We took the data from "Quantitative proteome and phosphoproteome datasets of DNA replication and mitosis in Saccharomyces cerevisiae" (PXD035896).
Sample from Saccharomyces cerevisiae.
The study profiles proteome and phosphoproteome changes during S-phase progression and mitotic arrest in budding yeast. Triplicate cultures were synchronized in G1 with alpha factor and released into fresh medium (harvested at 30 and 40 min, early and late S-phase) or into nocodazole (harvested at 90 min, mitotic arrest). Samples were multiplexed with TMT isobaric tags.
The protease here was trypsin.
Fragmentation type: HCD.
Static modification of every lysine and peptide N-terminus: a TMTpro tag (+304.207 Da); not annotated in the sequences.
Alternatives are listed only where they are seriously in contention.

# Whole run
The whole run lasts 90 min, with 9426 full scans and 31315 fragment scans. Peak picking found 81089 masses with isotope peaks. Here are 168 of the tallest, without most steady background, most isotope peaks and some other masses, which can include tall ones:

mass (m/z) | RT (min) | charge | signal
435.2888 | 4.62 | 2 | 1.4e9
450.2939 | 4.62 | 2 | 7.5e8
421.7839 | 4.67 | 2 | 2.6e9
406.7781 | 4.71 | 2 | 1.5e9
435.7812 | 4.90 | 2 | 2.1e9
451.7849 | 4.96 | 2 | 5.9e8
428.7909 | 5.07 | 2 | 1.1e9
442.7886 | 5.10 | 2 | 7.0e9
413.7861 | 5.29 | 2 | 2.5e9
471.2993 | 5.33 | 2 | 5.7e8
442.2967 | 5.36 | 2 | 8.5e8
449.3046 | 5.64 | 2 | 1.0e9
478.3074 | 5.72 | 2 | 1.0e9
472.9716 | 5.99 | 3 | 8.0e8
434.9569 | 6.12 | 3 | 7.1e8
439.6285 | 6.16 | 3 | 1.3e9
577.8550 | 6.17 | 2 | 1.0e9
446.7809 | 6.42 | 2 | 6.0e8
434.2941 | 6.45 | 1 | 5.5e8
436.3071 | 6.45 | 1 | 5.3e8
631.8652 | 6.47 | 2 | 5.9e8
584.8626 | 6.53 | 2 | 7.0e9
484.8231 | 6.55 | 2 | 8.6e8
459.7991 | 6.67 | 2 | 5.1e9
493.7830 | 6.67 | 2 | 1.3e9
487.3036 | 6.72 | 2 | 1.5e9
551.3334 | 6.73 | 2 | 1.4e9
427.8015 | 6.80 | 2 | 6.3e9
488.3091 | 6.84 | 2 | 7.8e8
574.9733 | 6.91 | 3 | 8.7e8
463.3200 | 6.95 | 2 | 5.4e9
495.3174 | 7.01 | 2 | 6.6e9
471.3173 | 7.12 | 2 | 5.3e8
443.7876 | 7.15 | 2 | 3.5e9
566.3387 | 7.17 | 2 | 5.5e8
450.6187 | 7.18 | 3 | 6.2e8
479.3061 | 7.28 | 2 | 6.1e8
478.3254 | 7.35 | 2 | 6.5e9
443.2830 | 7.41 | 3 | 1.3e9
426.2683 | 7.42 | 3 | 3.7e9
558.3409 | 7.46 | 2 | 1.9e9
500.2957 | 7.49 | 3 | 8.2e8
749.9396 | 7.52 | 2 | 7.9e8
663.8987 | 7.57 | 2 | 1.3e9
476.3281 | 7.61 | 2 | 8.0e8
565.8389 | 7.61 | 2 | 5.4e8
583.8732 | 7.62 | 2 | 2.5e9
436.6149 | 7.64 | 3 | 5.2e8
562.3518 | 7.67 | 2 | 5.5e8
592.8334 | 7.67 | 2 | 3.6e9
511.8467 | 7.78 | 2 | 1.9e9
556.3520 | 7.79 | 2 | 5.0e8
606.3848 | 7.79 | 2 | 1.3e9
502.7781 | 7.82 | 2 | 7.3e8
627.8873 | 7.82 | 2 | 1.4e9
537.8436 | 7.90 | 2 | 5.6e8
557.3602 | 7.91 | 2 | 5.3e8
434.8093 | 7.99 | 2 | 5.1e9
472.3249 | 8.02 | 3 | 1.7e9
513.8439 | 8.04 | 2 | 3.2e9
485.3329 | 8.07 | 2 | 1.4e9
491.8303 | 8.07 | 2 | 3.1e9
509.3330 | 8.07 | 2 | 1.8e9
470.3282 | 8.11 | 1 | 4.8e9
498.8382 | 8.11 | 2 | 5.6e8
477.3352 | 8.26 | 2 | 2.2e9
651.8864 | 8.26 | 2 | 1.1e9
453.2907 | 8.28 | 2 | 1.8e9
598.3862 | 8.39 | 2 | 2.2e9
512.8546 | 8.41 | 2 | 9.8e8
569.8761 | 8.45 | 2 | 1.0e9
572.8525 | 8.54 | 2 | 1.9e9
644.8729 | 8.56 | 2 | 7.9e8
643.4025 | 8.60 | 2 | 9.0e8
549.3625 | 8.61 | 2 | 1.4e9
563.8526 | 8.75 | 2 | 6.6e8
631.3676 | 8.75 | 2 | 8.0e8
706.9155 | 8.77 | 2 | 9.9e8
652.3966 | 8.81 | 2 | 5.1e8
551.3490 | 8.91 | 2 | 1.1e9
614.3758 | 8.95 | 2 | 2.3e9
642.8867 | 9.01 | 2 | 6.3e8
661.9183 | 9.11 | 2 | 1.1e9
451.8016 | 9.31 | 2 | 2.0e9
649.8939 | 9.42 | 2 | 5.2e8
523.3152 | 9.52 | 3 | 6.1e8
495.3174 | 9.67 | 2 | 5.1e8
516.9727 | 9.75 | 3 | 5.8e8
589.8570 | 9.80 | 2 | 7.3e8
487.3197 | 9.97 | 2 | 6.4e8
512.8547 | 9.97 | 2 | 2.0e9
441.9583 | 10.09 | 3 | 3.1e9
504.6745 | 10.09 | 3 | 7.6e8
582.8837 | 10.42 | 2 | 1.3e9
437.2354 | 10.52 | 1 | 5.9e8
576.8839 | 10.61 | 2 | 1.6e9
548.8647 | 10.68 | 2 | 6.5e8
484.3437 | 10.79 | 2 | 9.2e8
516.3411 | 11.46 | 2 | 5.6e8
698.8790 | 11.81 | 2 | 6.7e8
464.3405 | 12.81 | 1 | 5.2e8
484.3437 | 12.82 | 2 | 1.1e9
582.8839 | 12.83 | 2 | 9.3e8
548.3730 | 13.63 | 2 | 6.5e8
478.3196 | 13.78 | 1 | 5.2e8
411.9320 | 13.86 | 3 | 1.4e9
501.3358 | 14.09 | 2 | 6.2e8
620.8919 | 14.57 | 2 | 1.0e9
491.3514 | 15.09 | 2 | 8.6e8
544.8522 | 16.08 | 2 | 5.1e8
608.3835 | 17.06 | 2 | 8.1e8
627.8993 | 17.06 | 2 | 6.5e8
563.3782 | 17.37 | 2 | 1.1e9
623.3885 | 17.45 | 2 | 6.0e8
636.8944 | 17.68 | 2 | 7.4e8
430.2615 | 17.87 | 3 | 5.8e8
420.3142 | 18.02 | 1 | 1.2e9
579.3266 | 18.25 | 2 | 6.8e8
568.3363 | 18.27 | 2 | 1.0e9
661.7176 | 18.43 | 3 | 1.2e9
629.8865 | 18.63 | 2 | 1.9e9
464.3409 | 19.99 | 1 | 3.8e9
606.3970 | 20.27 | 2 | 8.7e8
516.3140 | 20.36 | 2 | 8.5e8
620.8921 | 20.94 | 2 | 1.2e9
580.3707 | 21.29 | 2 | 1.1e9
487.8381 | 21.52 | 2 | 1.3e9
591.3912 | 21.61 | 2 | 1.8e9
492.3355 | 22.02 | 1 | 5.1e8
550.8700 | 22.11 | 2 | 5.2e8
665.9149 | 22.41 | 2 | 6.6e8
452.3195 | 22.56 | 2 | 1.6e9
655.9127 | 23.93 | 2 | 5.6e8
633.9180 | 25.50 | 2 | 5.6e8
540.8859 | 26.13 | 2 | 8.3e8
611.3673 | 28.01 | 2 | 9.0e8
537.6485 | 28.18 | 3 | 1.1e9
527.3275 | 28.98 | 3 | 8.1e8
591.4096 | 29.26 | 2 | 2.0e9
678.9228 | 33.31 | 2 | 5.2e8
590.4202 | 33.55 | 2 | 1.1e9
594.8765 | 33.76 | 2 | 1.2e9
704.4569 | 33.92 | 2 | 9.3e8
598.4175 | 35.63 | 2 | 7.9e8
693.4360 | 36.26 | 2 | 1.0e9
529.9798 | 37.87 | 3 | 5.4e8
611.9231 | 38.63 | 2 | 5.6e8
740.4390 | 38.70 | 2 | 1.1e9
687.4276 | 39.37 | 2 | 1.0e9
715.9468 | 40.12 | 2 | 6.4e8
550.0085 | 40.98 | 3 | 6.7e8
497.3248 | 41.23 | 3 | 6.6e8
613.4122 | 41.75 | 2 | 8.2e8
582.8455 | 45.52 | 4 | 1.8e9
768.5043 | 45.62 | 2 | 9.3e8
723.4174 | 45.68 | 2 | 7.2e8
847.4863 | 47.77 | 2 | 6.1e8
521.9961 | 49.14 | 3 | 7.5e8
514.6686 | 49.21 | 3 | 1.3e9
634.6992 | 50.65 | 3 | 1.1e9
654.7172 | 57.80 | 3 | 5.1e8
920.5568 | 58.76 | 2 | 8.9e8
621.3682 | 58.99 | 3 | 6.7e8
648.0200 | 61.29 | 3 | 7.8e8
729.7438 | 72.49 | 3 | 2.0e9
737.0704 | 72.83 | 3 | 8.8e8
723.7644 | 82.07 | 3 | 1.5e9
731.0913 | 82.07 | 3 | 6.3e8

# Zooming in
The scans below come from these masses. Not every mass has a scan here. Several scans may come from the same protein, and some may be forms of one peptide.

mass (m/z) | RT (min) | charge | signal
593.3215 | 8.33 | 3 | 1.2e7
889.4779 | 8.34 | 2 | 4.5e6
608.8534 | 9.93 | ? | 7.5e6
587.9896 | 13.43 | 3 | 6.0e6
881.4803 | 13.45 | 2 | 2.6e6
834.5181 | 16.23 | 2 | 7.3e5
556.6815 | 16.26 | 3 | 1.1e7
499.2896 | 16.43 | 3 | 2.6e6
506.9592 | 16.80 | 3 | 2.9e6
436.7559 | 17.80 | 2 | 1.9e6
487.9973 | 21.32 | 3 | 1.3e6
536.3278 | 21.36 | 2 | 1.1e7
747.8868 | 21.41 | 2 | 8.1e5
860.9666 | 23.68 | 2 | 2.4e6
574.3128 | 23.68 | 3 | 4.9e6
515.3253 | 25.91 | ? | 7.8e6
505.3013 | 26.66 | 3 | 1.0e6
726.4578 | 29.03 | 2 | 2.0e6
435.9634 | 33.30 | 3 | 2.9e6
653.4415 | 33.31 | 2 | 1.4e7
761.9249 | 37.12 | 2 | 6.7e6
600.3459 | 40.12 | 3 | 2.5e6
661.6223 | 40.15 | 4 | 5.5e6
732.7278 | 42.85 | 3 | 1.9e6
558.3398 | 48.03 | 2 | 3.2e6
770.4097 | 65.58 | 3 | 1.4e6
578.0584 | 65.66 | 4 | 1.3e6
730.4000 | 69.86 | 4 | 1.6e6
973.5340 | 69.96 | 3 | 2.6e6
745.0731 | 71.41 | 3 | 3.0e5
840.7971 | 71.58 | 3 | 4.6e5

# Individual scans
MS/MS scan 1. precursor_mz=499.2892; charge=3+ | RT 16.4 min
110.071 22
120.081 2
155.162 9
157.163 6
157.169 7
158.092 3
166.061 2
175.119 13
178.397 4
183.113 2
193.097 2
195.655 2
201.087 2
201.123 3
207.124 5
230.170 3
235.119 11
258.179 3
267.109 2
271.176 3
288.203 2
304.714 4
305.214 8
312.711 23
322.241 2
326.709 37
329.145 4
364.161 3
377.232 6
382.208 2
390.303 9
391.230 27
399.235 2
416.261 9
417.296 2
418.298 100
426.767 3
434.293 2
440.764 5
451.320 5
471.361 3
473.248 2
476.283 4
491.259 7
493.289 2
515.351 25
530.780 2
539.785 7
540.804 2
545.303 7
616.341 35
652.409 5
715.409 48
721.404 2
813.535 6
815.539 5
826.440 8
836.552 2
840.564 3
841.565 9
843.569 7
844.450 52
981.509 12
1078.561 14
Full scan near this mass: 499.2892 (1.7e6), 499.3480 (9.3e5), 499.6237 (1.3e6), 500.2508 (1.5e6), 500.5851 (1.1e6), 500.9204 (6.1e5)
Peaks accounted for: {"immonium H": 110.07, "y_1-NH3": 158.09, "y_1": 175.12, "internal AE": 201.09, "internal PH-CO": 207.12, "internal PH": 235.12, "internal HE": 267.11, "y_2-NH3": 271.18, "y_2": 288.20, "intact tag": 305.21, "b_3^2": 326.71, "internal AEQ": 329.15, "internal PHE": 364.16, "a_1": 390.30, "b_4^2": 391.23, "y_3-NH3": 399.24, "y_3": 416.26, "b_1": 418.30, "b_5^2": 440.76, "b_6^2": 476.28, "y_8^2": 491.26, "parent-H2O^3": 493.29, "b_2": 515.35, "y_9-H2O^2": 530.78, "y_9^2": 539.79, "b_7^2": 540.80, "y_4": 545.30, "y_5": 616.34, "b_3": 652.41, "y_6": 715.41, "y_7-H2O": 826.44, "y_7": 844.45, "y_8": 981.51, "y_9": 1078.56}
ID: LPHEVAEQLR
Est. probability: 0.99

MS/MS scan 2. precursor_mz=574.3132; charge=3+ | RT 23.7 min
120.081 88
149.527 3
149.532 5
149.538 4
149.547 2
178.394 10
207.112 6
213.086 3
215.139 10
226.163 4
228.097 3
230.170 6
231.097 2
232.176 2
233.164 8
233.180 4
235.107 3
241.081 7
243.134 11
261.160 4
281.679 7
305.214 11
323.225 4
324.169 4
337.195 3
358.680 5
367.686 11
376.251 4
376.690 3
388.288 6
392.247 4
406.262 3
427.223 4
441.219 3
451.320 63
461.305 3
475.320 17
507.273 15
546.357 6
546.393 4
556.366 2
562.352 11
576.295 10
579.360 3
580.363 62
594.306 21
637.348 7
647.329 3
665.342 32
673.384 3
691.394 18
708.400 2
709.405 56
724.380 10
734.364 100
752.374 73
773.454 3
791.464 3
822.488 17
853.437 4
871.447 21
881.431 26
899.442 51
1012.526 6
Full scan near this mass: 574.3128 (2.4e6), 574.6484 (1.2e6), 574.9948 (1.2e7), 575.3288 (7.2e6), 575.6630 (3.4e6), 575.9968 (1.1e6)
Peaks accounted for: {"immonium F": 120.08, "internal SF-CO": 207.11, "internal LE-CO": 215.14, "y_1^2": 226.16, "internal FL-CO": 233.16, "internal SF": 235.11, "internal LE": 243.13, "internal FL": 261.16, "y_2-H2O^2": 281.68, "intact tag": 305.21, "b_1": 392.25, "y_1": 451.32, "b_2": 507.27, "y_2-H2O": 562.35, "b_3-H2O": 576.30, "y_2": 580.36, "b_3": 594.31, "a_4": 637.35, "b_4-H2O": 647.33, "b_4": 665.34, "y_3-H2O": 691.39, "y_3": 709.41, "a_5": 724.38, "b_5-H2O": 734.36, "b_5": 752.37, "y_4": 822.49, "a_6": 871.45, "b_6-H2O": 881.43, "b_6": 899.44, "b_7": 1012.53}
ID: SDSASFLEEK
Est. probability: 0.99

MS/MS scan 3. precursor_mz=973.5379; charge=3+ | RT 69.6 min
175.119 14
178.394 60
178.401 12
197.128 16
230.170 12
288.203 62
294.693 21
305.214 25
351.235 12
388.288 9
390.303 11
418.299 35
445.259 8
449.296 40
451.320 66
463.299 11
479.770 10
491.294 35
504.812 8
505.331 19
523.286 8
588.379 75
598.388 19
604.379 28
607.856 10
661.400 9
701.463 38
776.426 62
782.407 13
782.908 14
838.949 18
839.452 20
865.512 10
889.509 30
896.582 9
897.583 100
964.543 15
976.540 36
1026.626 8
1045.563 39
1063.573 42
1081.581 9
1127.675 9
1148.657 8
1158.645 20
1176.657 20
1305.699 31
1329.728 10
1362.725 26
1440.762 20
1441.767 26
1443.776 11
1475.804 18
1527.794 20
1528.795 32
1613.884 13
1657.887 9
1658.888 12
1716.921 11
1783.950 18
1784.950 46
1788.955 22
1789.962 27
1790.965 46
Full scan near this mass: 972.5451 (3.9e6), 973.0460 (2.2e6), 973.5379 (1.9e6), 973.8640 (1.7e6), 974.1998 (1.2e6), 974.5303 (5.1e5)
Peaks accounted for: {"internal PV": 197.13, "y_2^2": 294.69, "intact tag": 305.21, "y_3^2": 351.24, "y_5^2": 449.30, "y_1": 451.32, "a_1": 463.30, "b_1": 491.29, "y_6-H2O^2": 504.81, "y_2": 588.38, "b_2": 604.38, "y_8^2": 607.86, "b_3": 661.40, "y_3": 701.46, "b_4": 776.43, "b_5": 889.51, "y_5": 897.58, "b_6": 976.54, "y_6": 1026.63, "b_7-H2O": 1045.56, "b_7": 1063.57, "y_7": 1127.68, "a_8": 1148.66, "b_8-H2O": 1158.65, "b_8": 1176.66, "b_9": 1305.70, "y_9": 1329.73, "b_10": 1362.73, "y_10": 1443.78, "b_11": 1475.80, "y_12": 1613.88}
ID: WIGDLSSIEGLNDSTEPVLHK
Est. probability: 0.90

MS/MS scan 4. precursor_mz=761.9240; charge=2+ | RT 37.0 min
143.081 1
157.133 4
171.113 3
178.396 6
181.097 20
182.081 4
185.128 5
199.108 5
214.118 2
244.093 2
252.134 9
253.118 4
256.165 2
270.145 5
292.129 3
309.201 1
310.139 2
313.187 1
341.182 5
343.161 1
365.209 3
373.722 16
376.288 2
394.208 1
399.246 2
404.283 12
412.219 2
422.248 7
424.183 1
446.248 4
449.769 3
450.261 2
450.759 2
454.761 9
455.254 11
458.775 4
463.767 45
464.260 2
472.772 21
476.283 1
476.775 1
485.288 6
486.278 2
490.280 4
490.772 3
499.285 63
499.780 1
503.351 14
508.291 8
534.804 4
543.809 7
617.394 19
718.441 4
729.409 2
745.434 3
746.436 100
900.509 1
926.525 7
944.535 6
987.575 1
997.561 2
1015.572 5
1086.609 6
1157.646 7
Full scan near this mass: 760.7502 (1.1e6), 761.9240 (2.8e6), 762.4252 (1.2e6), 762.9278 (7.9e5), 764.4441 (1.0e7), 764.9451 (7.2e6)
Peaks accounted for: {"y_1": 182.08, "internal AAA": 214.12, "internal PTA-H2O": 252.13, "y_2": 253.12, "internal AAL": 256.17, "internal PTA": 270.15, "internal PTAA": 341.18, "internal VNE": 343.16, "a_1": 376.29, "b_1": 404.28, "internal PTAAA": 412.22, "b_2": 503.35, "b_3": 617.39, "a_4": 718.44, "b_4-NH3": 729.41, "b_4": 746.44, "b_6-H2O": 926.53, "b_6": 944.54, "a_7": 987.58, "b_7-H2O": 997.56, "b_7": 1015.57, "b_8": 1086.61, "b_9": 1157.65}
ID: VVNEPTAAALAY
Est. probability: 0.99

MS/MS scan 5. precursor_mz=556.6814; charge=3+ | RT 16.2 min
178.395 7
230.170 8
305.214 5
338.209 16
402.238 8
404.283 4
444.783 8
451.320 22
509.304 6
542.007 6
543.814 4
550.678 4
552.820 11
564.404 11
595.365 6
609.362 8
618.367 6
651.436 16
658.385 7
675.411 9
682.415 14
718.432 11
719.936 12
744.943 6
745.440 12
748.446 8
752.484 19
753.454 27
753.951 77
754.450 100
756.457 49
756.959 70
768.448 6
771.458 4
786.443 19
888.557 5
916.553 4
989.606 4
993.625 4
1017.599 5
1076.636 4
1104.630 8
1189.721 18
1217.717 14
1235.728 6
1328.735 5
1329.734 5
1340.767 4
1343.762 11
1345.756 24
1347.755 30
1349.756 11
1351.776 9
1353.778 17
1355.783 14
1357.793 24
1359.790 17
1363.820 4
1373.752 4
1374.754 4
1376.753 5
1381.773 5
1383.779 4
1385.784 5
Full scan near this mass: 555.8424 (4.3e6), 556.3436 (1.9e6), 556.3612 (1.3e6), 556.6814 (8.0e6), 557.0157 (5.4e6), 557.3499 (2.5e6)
Peaks accounted for: {"intact tag": 305.21, "b_3^2": 338.21, "b_4^2": 402.24, "b_1": 404.28, "y_1": 451.32, "b_6^2": 509.30, "b_7-H2O^2": 543.81, "parent-H2O^3": 550.68, "b_7^2": 552.82, "y_2": 564.40, "b_8^2": 609.36, "y_3": 651.44, "b_3-NH3": 658.39, "b_3": 675.41, "y_4": 752.48, "b_4-NH3": 786.44, "a_5": 888.56, "b_5": 916.55, "a_6": 989.61, "y_6": 993.63, "b_6": 1017.60, "a_7": 1076.64, "b_7": 1104.63, "a_8": 1189.72, "b_8": 1217.72}
ID: VRDQITSLK
Est. probability: 0.99

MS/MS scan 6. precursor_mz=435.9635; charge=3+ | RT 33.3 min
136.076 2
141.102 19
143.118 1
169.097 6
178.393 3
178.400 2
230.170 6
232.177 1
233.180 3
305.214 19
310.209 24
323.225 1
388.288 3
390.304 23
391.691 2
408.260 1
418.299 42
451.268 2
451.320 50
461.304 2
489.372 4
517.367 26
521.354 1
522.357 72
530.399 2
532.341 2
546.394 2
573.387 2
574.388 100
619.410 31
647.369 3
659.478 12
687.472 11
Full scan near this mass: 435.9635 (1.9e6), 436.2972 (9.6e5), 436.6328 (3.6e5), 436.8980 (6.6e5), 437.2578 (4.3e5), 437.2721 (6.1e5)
Peaks accounted for: {"internal PA-CO": 141.10, "internal PA": 169.10, "intact tag": 305.21, "y_3^2": 310.21, "a_1": 390.30, "b_1": 418.30, "y_1": 451.32, "a_2": 489.37, "b_2": 517.37, "y_2": 522.36, "a_3": 546.39, "b_3": 574.39, "y_3": 619.41, "a_4": 659.48, "b_4": 687.47}
ID: LVGIPAK
Est. probability: 0.98

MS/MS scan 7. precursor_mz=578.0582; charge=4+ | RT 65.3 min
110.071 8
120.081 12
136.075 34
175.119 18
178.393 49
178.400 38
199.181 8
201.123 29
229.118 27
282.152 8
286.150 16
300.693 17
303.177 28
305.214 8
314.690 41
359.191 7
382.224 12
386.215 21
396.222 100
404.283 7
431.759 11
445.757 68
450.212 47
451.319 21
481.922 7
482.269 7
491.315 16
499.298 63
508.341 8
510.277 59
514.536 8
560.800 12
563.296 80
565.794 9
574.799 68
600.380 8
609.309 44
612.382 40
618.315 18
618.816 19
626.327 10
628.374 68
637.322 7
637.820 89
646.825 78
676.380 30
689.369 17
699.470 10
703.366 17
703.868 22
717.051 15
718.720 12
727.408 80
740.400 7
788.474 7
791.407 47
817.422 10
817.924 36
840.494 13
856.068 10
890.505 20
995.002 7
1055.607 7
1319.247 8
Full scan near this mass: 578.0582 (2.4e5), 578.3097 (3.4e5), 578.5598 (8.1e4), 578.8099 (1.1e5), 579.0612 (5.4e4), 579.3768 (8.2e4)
Peaks accounted for: {"immonium H": 110.07, "immonium Y": 136.08, "y_1": 175.12, "internal VE-CO": 201.12, "internal VE": 229.12, "y_4^2": 282.15, "y_2-NH3": 286.15, "y_2": 303.18, "intact tag": 305.21, "b_3^2": 314.69, "y_3-CH4SO": 386.22, "b_4^2": 396.22, "b_1": 404.28, "b_5^2": 445.76, "y_3": 450.21, "b_2": 491.32, "y_4-CH4SO": 499.30, "b_6^2": 510.28, "y_4": 563.30, "b_7-H2O^2": 565.79, "b_7^2": 574.80, "a_3": 600.38, "b_8-H2O^2": 609.31, "y_5-CH4SO": 612.38, "b_8^2": 618.32, "b_8^2 isotope": 618.82, "b_3": 628.37, "y_11-NH3^2": 637.32, "b_9-H2O^2": 637.82, "b_9^2": 646.83, "y_5": 676.38, "b_10^2": 703.37, "b_10^2 isotope": 703.87, "y_6-CH4SO": 727.41, "y_6": 791.41, "b_12^2": 817.42, "y_7-CH4SO": 840.49, "b_5": 890.51}
ID: VSHYVEESGLLDILM(ox)QR
Est. probability: 0.99

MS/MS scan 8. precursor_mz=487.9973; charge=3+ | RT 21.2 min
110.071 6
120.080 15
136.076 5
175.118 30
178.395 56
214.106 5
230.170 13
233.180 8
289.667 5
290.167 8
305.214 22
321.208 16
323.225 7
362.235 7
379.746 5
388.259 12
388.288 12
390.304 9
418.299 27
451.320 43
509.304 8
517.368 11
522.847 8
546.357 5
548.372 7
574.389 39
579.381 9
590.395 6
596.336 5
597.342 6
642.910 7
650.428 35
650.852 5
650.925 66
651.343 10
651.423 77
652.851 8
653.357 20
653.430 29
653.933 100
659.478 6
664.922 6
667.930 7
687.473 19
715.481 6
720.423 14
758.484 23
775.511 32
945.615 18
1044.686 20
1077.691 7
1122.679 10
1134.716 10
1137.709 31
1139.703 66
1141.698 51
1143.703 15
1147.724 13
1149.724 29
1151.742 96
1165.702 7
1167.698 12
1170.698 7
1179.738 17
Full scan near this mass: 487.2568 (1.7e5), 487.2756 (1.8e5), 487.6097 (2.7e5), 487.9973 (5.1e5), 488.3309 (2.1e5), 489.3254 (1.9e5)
Relative to scan 6, the neutral mass is about 156.10 Da heavier. The peaks in common include that scan's b_1, b_2, b_3 and b_4. Moved by the same mass, divided by the ion's charge: scan 6's y_3 to 775.51 (y_4 here), y_3^2 to 388.26 (y_4^2 here).
Peaks accounted for: {"y_1": 175.12, "intact tag": 305.21, "y_4-NH3^2": 379.75, "y_4^2": 388.26, "a_1": 390.30, "b_1": 418.30, "b_2": 517.37, "y_7^2": 522.85, "b_3": 574.39, "y_2-NH3": 590.40, "a_4": 659.48, "b_4": 687.47, "y_4-NH3": 758.48, "y_4": 775.51, "y_6": 945.62, "y_7": 1044.69}
ID: LVGIPAKR
Est. probability: 0.95

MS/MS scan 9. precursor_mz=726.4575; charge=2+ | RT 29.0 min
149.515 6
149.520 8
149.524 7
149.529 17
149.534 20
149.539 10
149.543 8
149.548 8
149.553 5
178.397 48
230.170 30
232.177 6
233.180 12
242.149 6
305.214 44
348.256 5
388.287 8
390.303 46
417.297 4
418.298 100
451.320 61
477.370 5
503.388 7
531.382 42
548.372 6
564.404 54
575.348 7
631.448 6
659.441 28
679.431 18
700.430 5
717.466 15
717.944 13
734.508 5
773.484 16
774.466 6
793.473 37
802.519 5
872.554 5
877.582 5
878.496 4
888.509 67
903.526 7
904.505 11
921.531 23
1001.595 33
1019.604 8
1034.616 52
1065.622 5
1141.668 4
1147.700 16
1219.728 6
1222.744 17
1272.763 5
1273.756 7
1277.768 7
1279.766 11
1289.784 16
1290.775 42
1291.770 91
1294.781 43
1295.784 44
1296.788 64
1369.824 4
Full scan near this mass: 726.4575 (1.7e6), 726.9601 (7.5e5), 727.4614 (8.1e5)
Peaks accounted for: {"internal LQ": 242.15, "intact tag": 305.21, "a_1": 390.30, "b_1": 418.30, "y_1": 451.32, "a_2": 503.39, "b_2": 531.38, "y_2": 564.40, "a_3": 631.45, "b_3": 659.44, "y_3": 679.43, "parent-NH3^2": 717.94, "b_4": 773.48, "y_4": 793.47, "b_5": 888.51, "y_5-H2O": 903.53, "y_5-NH3": 904.51, "y_5": 921.53, "b_6": 1001.60, "y_6": 1034.62}
ID: ILQNDLK
Est. probability: 0.45
Lower-ranked matches: ILQNDIK 0.45
The I/L forms fit the peaks equally well.

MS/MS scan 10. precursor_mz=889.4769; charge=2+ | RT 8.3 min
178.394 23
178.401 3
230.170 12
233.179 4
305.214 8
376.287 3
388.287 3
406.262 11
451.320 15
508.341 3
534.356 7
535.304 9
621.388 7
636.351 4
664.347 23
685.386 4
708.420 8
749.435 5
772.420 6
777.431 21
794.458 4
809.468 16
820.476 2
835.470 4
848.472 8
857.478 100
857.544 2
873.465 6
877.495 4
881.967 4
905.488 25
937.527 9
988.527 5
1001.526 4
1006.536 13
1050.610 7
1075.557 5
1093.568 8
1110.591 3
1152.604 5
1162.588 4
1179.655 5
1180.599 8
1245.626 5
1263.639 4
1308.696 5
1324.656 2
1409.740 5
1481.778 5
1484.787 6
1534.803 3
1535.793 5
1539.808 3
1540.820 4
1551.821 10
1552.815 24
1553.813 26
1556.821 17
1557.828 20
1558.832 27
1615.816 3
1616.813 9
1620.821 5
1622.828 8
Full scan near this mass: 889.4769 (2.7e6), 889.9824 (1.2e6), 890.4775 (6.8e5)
Peaks accounted for: {"intact tag": 305.21, "b_1": 406.26, "y_1": 451.32, "y_2-CH4SO": 534.36, "b_2": 535.30, "y_3-CH4SO": 621.39, "a_3": 636.35, "b_3": 664.35, "y_3": 685.39, "y_4-CH4SO": 708.42, "a_4": 749.44, "y_4": 772.42, "b_4": 777.43, "y_5-CH4SO": 809.47, "parent-CH4SO^2": 857.48, "y_5": 873.47, "a_5": 877.50, "b_5": 905.49, "y_6-CH4SO": 937.53, "b_6-H2O": 988.53, "y_6": 1001.53, "b_6": 1006.54, "y_7-CH4SO": 1050.61, "b_7-H2O": 1075.56, "b_7": 1093.57, "a_8": 1152.60, "b_8-H2O": 1162.59, "y_8-CH4SO": 1179.66, "b_8": 1180.60, "b_9-CH4SO": 1263.64, "y_9-CH4SO": 1308.70}
ID: TEELQTSSM(ox)K
Est. probability: 0.99

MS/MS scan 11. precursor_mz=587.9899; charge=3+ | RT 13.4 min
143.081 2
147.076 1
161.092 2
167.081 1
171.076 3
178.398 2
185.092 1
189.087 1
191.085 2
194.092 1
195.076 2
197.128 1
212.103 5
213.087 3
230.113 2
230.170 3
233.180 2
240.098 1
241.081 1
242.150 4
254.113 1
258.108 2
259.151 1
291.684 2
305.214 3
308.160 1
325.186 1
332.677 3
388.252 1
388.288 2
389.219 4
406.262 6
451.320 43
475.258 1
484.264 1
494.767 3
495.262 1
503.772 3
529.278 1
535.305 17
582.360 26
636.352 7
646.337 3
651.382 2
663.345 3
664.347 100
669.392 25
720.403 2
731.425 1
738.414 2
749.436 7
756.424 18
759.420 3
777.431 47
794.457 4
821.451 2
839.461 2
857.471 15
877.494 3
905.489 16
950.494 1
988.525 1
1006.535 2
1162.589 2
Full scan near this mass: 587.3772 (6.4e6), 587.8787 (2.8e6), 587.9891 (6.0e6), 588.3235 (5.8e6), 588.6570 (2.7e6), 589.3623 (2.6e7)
Relative to scan 10, the neutral mass is about 15.99 Da lighter. Shared peaks include scan 10's b_1, b_2, b_3, b_4, b_5, b_6 and y_1. Moved by the same mass: scan 10's y_3 to 669.39, y_4 to 756.42, y_5 to 857.47.
Peaks accounted for: {"internal TS-CO": 161.09, "internal TS-H2O": 171.08, "internal TS": 189.09, "internal QT-H2O": 212.10, "internal QT": 230.11, "internal LQ": 242.15, "y_2^2": 291.68, "intact tag": 305.21, "b_1": 406.26, "y_1": 451.32, "y_6-H2O^2": 484.26, "b_2": 535.31, "y_2": 582.36, "a_3": 636.35, "b_3-H2O": 646.34, "y_3-H2O": 651.38, "b_3": 664.35, "y_3": 669.39, "y_4-H2O": 738.41, "a_4": 749.44, "y_4": 756.42, "b_4-H2O": 759.42, "b_4": 777.43, "y_5-H2O": 839.46, "y_5": 857.47, "a_5": 877.49, "b_5": 905.49, "b_6-H2O": 988.53, "b_6": 1006.54, "b_8-H2O": 1162.59}
ID: TEELQTSSMK
Est. probability: 0.99

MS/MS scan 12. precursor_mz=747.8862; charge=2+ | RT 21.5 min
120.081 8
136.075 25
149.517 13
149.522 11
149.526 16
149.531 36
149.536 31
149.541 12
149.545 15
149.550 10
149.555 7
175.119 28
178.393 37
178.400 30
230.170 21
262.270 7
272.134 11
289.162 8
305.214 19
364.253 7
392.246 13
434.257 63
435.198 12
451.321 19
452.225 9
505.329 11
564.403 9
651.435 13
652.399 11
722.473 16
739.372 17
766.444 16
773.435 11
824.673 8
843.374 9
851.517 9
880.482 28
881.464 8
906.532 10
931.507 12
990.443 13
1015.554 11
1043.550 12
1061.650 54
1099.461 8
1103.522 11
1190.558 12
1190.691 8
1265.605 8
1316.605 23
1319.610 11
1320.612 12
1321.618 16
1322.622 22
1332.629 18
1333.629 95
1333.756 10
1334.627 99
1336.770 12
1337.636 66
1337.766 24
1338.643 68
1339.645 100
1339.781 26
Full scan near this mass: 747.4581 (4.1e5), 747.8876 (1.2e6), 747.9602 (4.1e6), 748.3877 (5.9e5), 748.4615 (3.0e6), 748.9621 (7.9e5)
Peaks accounted for: {"immonium F": 120.08, "immonium Y": 136.08, "y_1": 175.12, "y_2-NH3": 272.13, "y_2": 289.16, "intact tag": 305.21, "a_1": 364.25, "b_1": 392.25, "y_3-NH3": 435.20, "y_3": 452.23, "b_2": 505.33, "b_3": 652.40, "parent-NH3^2": 739.37, "b_4": 766.44, "y_6": 843.37, "b_5": 880.48, "y_7": 990.44, "a_6": 1015.55, "b_6": 1043.55, "y_8": 1103.52}
ID: SLFNNYYNR
Est. probability: 0.99

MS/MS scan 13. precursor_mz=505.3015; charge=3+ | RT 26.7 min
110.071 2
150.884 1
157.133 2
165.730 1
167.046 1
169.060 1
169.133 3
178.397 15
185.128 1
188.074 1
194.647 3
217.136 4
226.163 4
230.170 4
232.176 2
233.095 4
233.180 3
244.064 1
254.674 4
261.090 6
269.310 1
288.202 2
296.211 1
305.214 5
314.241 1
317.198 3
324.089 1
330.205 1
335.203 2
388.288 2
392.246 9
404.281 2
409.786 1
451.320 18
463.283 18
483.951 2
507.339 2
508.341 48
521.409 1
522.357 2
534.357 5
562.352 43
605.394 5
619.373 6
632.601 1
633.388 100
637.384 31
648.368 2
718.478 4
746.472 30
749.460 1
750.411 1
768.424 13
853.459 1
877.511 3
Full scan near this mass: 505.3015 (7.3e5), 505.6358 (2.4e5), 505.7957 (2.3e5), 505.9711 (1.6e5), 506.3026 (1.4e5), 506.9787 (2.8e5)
Peaks accounted for: {"internal AI-CO": 157.13, "internal AI": 185.13, "y_1^2": 226.16, "internal ME-CO": 233.10, "y_2^2": 254.67, "internal ME": 261.09, "intact tag": 305.21, "b_1": 392.25, "y_1": 451.32, "b_2": 463.28, "y_2": 508.34, "a_3": 534.36, "b_3": 562.35, "a_4": 605.39, "y_3-H2O": 619.37, "b_4": 633.39, "y_3": 637.38, "a_5": 718.48, "b_5": 746.47, "y_4-H2O": 750.41, "y_4": 768.42, "b_6": 877.51}
ID: SAVAIMEGK
Est. probability: 0.99

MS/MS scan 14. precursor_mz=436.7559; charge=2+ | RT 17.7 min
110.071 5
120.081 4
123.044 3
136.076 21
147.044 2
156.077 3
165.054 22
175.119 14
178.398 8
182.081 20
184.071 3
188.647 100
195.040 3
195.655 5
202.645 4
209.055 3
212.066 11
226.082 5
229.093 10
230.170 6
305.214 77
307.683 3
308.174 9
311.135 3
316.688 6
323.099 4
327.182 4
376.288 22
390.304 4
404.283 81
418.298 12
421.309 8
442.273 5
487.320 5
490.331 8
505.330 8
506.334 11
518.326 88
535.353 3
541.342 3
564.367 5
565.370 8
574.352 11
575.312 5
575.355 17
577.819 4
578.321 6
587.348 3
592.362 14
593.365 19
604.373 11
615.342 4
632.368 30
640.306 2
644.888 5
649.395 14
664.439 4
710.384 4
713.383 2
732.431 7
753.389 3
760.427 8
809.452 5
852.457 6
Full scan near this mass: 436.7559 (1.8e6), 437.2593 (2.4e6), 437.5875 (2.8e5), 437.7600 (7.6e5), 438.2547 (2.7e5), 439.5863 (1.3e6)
Peaks accounted for: no ion series assigned
ID: unidentified

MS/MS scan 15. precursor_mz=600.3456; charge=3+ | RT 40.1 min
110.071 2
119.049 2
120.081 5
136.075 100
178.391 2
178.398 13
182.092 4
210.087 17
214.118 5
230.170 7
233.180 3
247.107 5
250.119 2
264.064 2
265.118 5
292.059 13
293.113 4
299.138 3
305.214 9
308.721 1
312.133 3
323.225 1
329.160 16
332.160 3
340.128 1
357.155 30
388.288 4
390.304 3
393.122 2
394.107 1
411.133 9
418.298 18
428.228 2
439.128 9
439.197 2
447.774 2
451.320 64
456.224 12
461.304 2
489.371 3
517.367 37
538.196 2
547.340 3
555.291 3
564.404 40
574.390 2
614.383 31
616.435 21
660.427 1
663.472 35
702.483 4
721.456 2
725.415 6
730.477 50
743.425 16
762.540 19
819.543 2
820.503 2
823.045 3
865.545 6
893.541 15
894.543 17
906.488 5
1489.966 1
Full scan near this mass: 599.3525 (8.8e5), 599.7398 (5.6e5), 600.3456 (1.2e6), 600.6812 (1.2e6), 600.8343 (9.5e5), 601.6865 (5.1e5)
Peaks accounted for: {"immonium Y": 136.08, "internal VN": 214.12, "internal YE-CO": 265.12, "internal YE": 293.11, "intact tag": 305.21, "a_1": 390.30, "b_1": 418.30, "y_7^3": 428.23, "y_1": 451.32, "a_2": 489.37, "b_2": 517.37, "y_2": 614.38, "b_3": 616.44, "a_4": 702.48, "y_3-H2O": 725.42, "b_4": 730.48, "y_3": 743.43, "a_5": 865.55, "b_5": 893.54, "y_4": 906.49}
ID: LVVNYYEYK
Est. probability: 0.99

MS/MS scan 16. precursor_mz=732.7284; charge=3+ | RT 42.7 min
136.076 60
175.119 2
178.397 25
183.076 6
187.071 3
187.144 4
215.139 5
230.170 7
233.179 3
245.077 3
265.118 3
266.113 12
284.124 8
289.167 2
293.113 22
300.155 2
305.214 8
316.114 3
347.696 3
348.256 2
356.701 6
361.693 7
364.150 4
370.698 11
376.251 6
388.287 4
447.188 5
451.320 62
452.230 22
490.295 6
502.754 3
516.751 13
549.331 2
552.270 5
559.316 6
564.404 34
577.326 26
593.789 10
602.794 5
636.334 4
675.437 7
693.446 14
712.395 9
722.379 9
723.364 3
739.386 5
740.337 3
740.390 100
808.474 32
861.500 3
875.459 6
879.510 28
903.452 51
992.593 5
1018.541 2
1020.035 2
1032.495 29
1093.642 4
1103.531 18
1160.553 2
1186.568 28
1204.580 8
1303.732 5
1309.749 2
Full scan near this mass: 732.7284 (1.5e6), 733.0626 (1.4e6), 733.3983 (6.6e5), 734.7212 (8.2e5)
Peaks accounted for: {"immonium Y": 136.08, "internal AD": 187.07, "internal TL-CO": 187.14, "internal TL": 215.14, "internal DE": 245.08, "internal YE-CO": 265.12, "internal YE": 293.11, "internal LAD": 300.16, "intact tag": 305.21, "internal ADE": 316.11, "a_1": 348.26, "internal YEA": 364.15, "b_1": 376.25, "y_1": 451.32, "b_2": 490.30, "a_3": 549.33, "b_3-H2O": 559.32, "y_2": 564.40, "b_3": 577.33, "y_3-H2O": 675.44, "y_3": 693.45, "a_4": 712.40, "b_4-H2O": 722.38, "b_4-NH3": 723.36, "b_4": 740.39, "y_4": 808.47, "y_5-H2O": 861.50, "a_5": 875.46, "y_5": 879.51, "b_5": 903.45, "y_6": 992.59, "b_6": 1032.50, "y_7": 1093.64, "b_7": 1103.53, "b_8-H2O": 1186.57, "b_8": 1204.58}
ID: ANSYYEATLADELK
Est. probability: 0.99

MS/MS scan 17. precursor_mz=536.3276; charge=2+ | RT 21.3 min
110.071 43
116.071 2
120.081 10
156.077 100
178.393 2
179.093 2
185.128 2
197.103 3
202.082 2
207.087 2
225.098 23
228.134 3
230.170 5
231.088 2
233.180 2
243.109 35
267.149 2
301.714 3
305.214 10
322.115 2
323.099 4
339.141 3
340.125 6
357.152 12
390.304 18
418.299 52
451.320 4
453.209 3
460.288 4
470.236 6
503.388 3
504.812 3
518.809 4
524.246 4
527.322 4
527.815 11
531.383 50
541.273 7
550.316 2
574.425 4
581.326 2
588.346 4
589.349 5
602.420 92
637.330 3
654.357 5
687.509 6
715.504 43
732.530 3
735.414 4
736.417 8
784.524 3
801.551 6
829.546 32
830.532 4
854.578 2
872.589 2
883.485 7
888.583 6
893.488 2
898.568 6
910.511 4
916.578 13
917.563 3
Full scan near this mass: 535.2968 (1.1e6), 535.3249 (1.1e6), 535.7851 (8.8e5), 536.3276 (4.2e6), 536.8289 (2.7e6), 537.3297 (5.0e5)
Peaks accounted for: {"immonium H": 110.07, "y_1": 156.08, "internal IA": 185.13, "internal NS": 202.08, "y_2-H2O": 225.10, "internal LN": 228.13, "y_2": 243.11, "intact tag": 305.21, "y_3-H2O": 339.14, "y_3-NH3": 340.13, "y_3": 357.15, "a_1": 390.30, "b_1": 418.30, "y_4-NH3": 453.21, "y_4": 470.24, "a_2": 503.39, "y_5-NH3": 524.25, "parent-H2O^2": 527.32, "parent-NH3^2": 527.82, "b_2": 531.38, "y_5": 541.27, "a_3": 574.43, "b_3": 602.42, "y_6-NH3": 637.33, "y_6": 654.36, "a_4": 687.51, "b_4": 715.50, "a_5": 801.55, "b_5": 829.55, "a_6": 888.58, "b_6-H2O": 898.57, "b_6": 916.58}
ID: IIALNSH
Est. probability: 0.99

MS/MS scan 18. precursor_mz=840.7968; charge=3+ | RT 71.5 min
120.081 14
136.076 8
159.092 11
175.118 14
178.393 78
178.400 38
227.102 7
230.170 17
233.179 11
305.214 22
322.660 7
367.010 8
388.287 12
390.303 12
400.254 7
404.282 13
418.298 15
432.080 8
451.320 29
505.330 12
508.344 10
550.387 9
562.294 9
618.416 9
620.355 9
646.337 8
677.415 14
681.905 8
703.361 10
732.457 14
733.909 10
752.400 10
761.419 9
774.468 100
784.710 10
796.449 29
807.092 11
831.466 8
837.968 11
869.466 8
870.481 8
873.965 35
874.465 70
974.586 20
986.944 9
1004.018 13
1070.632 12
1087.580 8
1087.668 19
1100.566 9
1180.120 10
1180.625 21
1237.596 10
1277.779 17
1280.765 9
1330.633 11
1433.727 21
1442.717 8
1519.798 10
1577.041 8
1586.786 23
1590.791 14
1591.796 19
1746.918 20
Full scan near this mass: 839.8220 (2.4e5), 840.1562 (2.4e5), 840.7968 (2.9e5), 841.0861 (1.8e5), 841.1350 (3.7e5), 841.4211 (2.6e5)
Peaks accounted for: {"intact tag": 305.21, "a_1": 390.30, "b_1": 418.30, "y_1": 451.32, "b_2": 505.33, "b_3": 618.42, "y_3": 677.42, "b_4": 732.46, "y_4": 774.47, "b_6": 974.59, "b_7-NH3": 1070.63, "b_7": 1087.67, "y_8": 1237.60, "y_10": 1433.73, "b_13": 1746.92}
ID: ISLNLELPVPDNDPPEK, carrying a sodium ion in place of a proton (+21.982 Da) at an undetermined site
Est. probability: 0.90

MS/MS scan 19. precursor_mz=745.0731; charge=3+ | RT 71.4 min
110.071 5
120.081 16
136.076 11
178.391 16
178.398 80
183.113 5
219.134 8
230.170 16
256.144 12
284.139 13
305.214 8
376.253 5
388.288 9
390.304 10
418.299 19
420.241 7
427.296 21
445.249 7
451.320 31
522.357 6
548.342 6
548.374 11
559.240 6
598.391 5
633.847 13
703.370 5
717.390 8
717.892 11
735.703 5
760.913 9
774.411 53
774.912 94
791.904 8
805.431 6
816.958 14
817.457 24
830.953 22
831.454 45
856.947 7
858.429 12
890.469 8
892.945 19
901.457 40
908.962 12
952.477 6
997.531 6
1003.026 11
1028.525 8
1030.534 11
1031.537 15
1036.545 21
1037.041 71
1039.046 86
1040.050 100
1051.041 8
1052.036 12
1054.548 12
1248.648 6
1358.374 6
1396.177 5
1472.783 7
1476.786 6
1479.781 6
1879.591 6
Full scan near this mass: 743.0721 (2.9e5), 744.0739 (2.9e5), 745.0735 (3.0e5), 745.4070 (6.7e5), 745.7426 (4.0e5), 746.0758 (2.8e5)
Peaks accounted for: no ion series assigned
ID: unknown

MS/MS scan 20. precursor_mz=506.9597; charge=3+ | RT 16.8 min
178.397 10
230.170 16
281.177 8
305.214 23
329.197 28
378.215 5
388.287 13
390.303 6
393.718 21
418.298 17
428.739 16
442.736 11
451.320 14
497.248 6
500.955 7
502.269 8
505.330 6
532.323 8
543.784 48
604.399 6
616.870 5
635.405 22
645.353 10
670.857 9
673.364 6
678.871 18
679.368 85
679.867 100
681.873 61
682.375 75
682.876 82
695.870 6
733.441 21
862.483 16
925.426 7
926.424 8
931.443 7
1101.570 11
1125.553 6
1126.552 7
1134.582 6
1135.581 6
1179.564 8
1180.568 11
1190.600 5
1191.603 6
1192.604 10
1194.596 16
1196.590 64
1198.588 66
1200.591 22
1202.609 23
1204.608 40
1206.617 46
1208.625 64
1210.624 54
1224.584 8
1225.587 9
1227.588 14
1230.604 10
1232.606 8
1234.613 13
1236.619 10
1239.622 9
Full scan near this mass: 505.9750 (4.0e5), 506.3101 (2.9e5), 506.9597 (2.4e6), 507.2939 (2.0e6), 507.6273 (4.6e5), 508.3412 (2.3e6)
Peaks accounted for: {"intact tag": 305.21, "a_1": 390.30, "y_4^2": 393.72, "b_1": 418.30, "y_1": 451.32, "parent-H2O^3": 500.96, "b_2": 505.33, "b_3": 604.40, "y_3": 635.41, "b_4": 733.44, "y_7": 1101.57}
ID: ISVEEPSK with a sodium ion in place of a proton (+21.982 Da) (unlocalised)
Est. probability: 0.40
Lower-ranked matches: something else 0.60

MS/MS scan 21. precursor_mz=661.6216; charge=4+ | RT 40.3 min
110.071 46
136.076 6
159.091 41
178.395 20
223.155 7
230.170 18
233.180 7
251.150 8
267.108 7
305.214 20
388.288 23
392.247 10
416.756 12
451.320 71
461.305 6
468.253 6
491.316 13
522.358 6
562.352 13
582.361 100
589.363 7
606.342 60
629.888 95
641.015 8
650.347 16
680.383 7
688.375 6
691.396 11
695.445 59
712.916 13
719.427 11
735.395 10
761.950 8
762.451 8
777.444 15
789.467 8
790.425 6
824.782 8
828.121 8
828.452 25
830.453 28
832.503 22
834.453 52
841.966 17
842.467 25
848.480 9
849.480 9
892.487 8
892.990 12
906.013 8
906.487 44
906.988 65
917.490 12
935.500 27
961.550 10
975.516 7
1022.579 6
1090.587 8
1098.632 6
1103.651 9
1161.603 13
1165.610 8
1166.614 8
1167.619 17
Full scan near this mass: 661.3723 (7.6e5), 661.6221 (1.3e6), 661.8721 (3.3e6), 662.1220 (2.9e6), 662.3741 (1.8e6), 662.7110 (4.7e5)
Peaks accounted for: {"immonium H": 110.07, "immonium W": 159.09, "internal HL-CO": 223.16, "internal HL": 251.15, "internal EH": 267.11, "intact tag": 305.21, "b_1": 392.25, "y_4^2": 416.76, "y_1": 451.32, "b_2": 491.32, "internal KE": 562.35, "y_2": 582.36, "b_3": 606.34, "b_11^3": 650.35, "internal KEE": 691.40, "y_3": 695.45, "b_4": 719.43, "y_7^2": 761.95, "y_7^2 isotope": 762.45, "b_8^2": 777.44, "internal KEEH": 828.45, "y_4": 832.50, "b_5": 834.45, "b_9^2": 841.97, "b_9^2 isotope": 842.47, "internal TWKE": 849.48, "b_10^2": 906.49, "b_10^2 isotope": 906.99, "b_6-H2O": 917.49, "b_6": 935.50, "y_5": 961.55, "y_6": 1090.59}
ID: SVDLDTWKEEHLMK
Est. probability: 0.99

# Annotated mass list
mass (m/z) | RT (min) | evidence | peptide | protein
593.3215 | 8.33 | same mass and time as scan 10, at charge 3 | TEELQTSSM(ox)K | SSC1
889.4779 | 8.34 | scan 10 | TEELQTSSM(ox)K | SSC1
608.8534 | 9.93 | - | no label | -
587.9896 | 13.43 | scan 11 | TEELQTSSMK | SSC1
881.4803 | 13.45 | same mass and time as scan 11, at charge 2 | TEELQTSSMK | SSC1
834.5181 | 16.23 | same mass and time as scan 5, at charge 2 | VRDQITSLK | SSC1
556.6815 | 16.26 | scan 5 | VRDQITSLK | SSC1
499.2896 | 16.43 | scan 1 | LPHEVAEQLR | ABF1
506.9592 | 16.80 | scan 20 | ISVEEPSK with a sodium ion in place of a proton (+21.982 Da) (unlocalised) (only a guess) | NOP1, if the peptide is right
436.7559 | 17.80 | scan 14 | no label | -
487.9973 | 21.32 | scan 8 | LVGIPAKR | SSC1
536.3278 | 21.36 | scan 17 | IIALNSH | NOP1
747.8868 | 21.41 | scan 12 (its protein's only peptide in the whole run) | SLFNNYYNR | YPL077C (rests on one peptide)
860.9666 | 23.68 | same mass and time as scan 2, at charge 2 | SDSASFLEEK | HEK2
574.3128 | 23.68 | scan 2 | SDSASFLEEK | HEK2
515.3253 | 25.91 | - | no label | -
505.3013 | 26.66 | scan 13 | SAVAIMEGK | SSC1 (or a close relative)
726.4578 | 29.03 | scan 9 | ILQNDLK (I or L uncertain) | ABF1 (or a close relative)
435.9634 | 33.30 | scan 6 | LVGIPAK | SSC1
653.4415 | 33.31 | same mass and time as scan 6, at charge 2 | LVGIPAK | SSC1
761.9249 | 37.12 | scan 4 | VVNEPTAAALAY | SSC1 (or a close relative)
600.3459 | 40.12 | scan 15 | LVVNYYEYK | ABF1
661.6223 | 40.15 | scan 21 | SVDLDTWKEEHLMK | AGE2
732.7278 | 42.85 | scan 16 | ANSYYEATLADELK | AGE2
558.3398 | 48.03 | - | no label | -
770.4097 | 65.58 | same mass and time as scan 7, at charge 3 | VSHYVEESGLLDILM(ox)QR | ABF1
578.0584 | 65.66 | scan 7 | VSHYVEESGLLDILM(ox)QR | ABF1
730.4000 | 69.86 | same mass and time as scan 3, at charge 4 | WIGDLSSIEGLNDSTEPVLHK | AGE2
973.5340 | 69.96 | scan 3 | WIGDLSSIEGLNDSTEPVLHK | AGE2
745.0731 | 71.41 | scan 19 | no label | -
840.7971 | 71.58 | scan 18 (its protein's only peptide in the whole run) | ISLNLELPVPDNDPPEK with a sodium ion in place of a proton (+21.982 Da) (unlocalised) | CET1 (rests on one peptide)

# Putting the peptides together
- Scans 1, 7, 9 and 15: 4 peptides of ARS-binding factor 1 (ABF1, P14164). These scans cover residues 4-12, 359-365, 386-402 and 643-652 of its 731 residues. 1 of the peptides could also come from a close relative.
- Scans 3, 16 and 21: 3 peptides of ARF GAP with effector function(S) (AGE2, A6ZVM5). These scans cover residues 63-76, 86-99 and 122-142 of its 298 residues.
- Scans 4, 5, 6, 8, 10, 11 and 13: 6 peptides of Import motor subunit, mitochondrial (SSC1, P0CS90). These scans cover residues 42-50, 77-84, 196-207, 588-596 and 617-626 of its 654 residues. 2 of the peptides could also come from a close relative.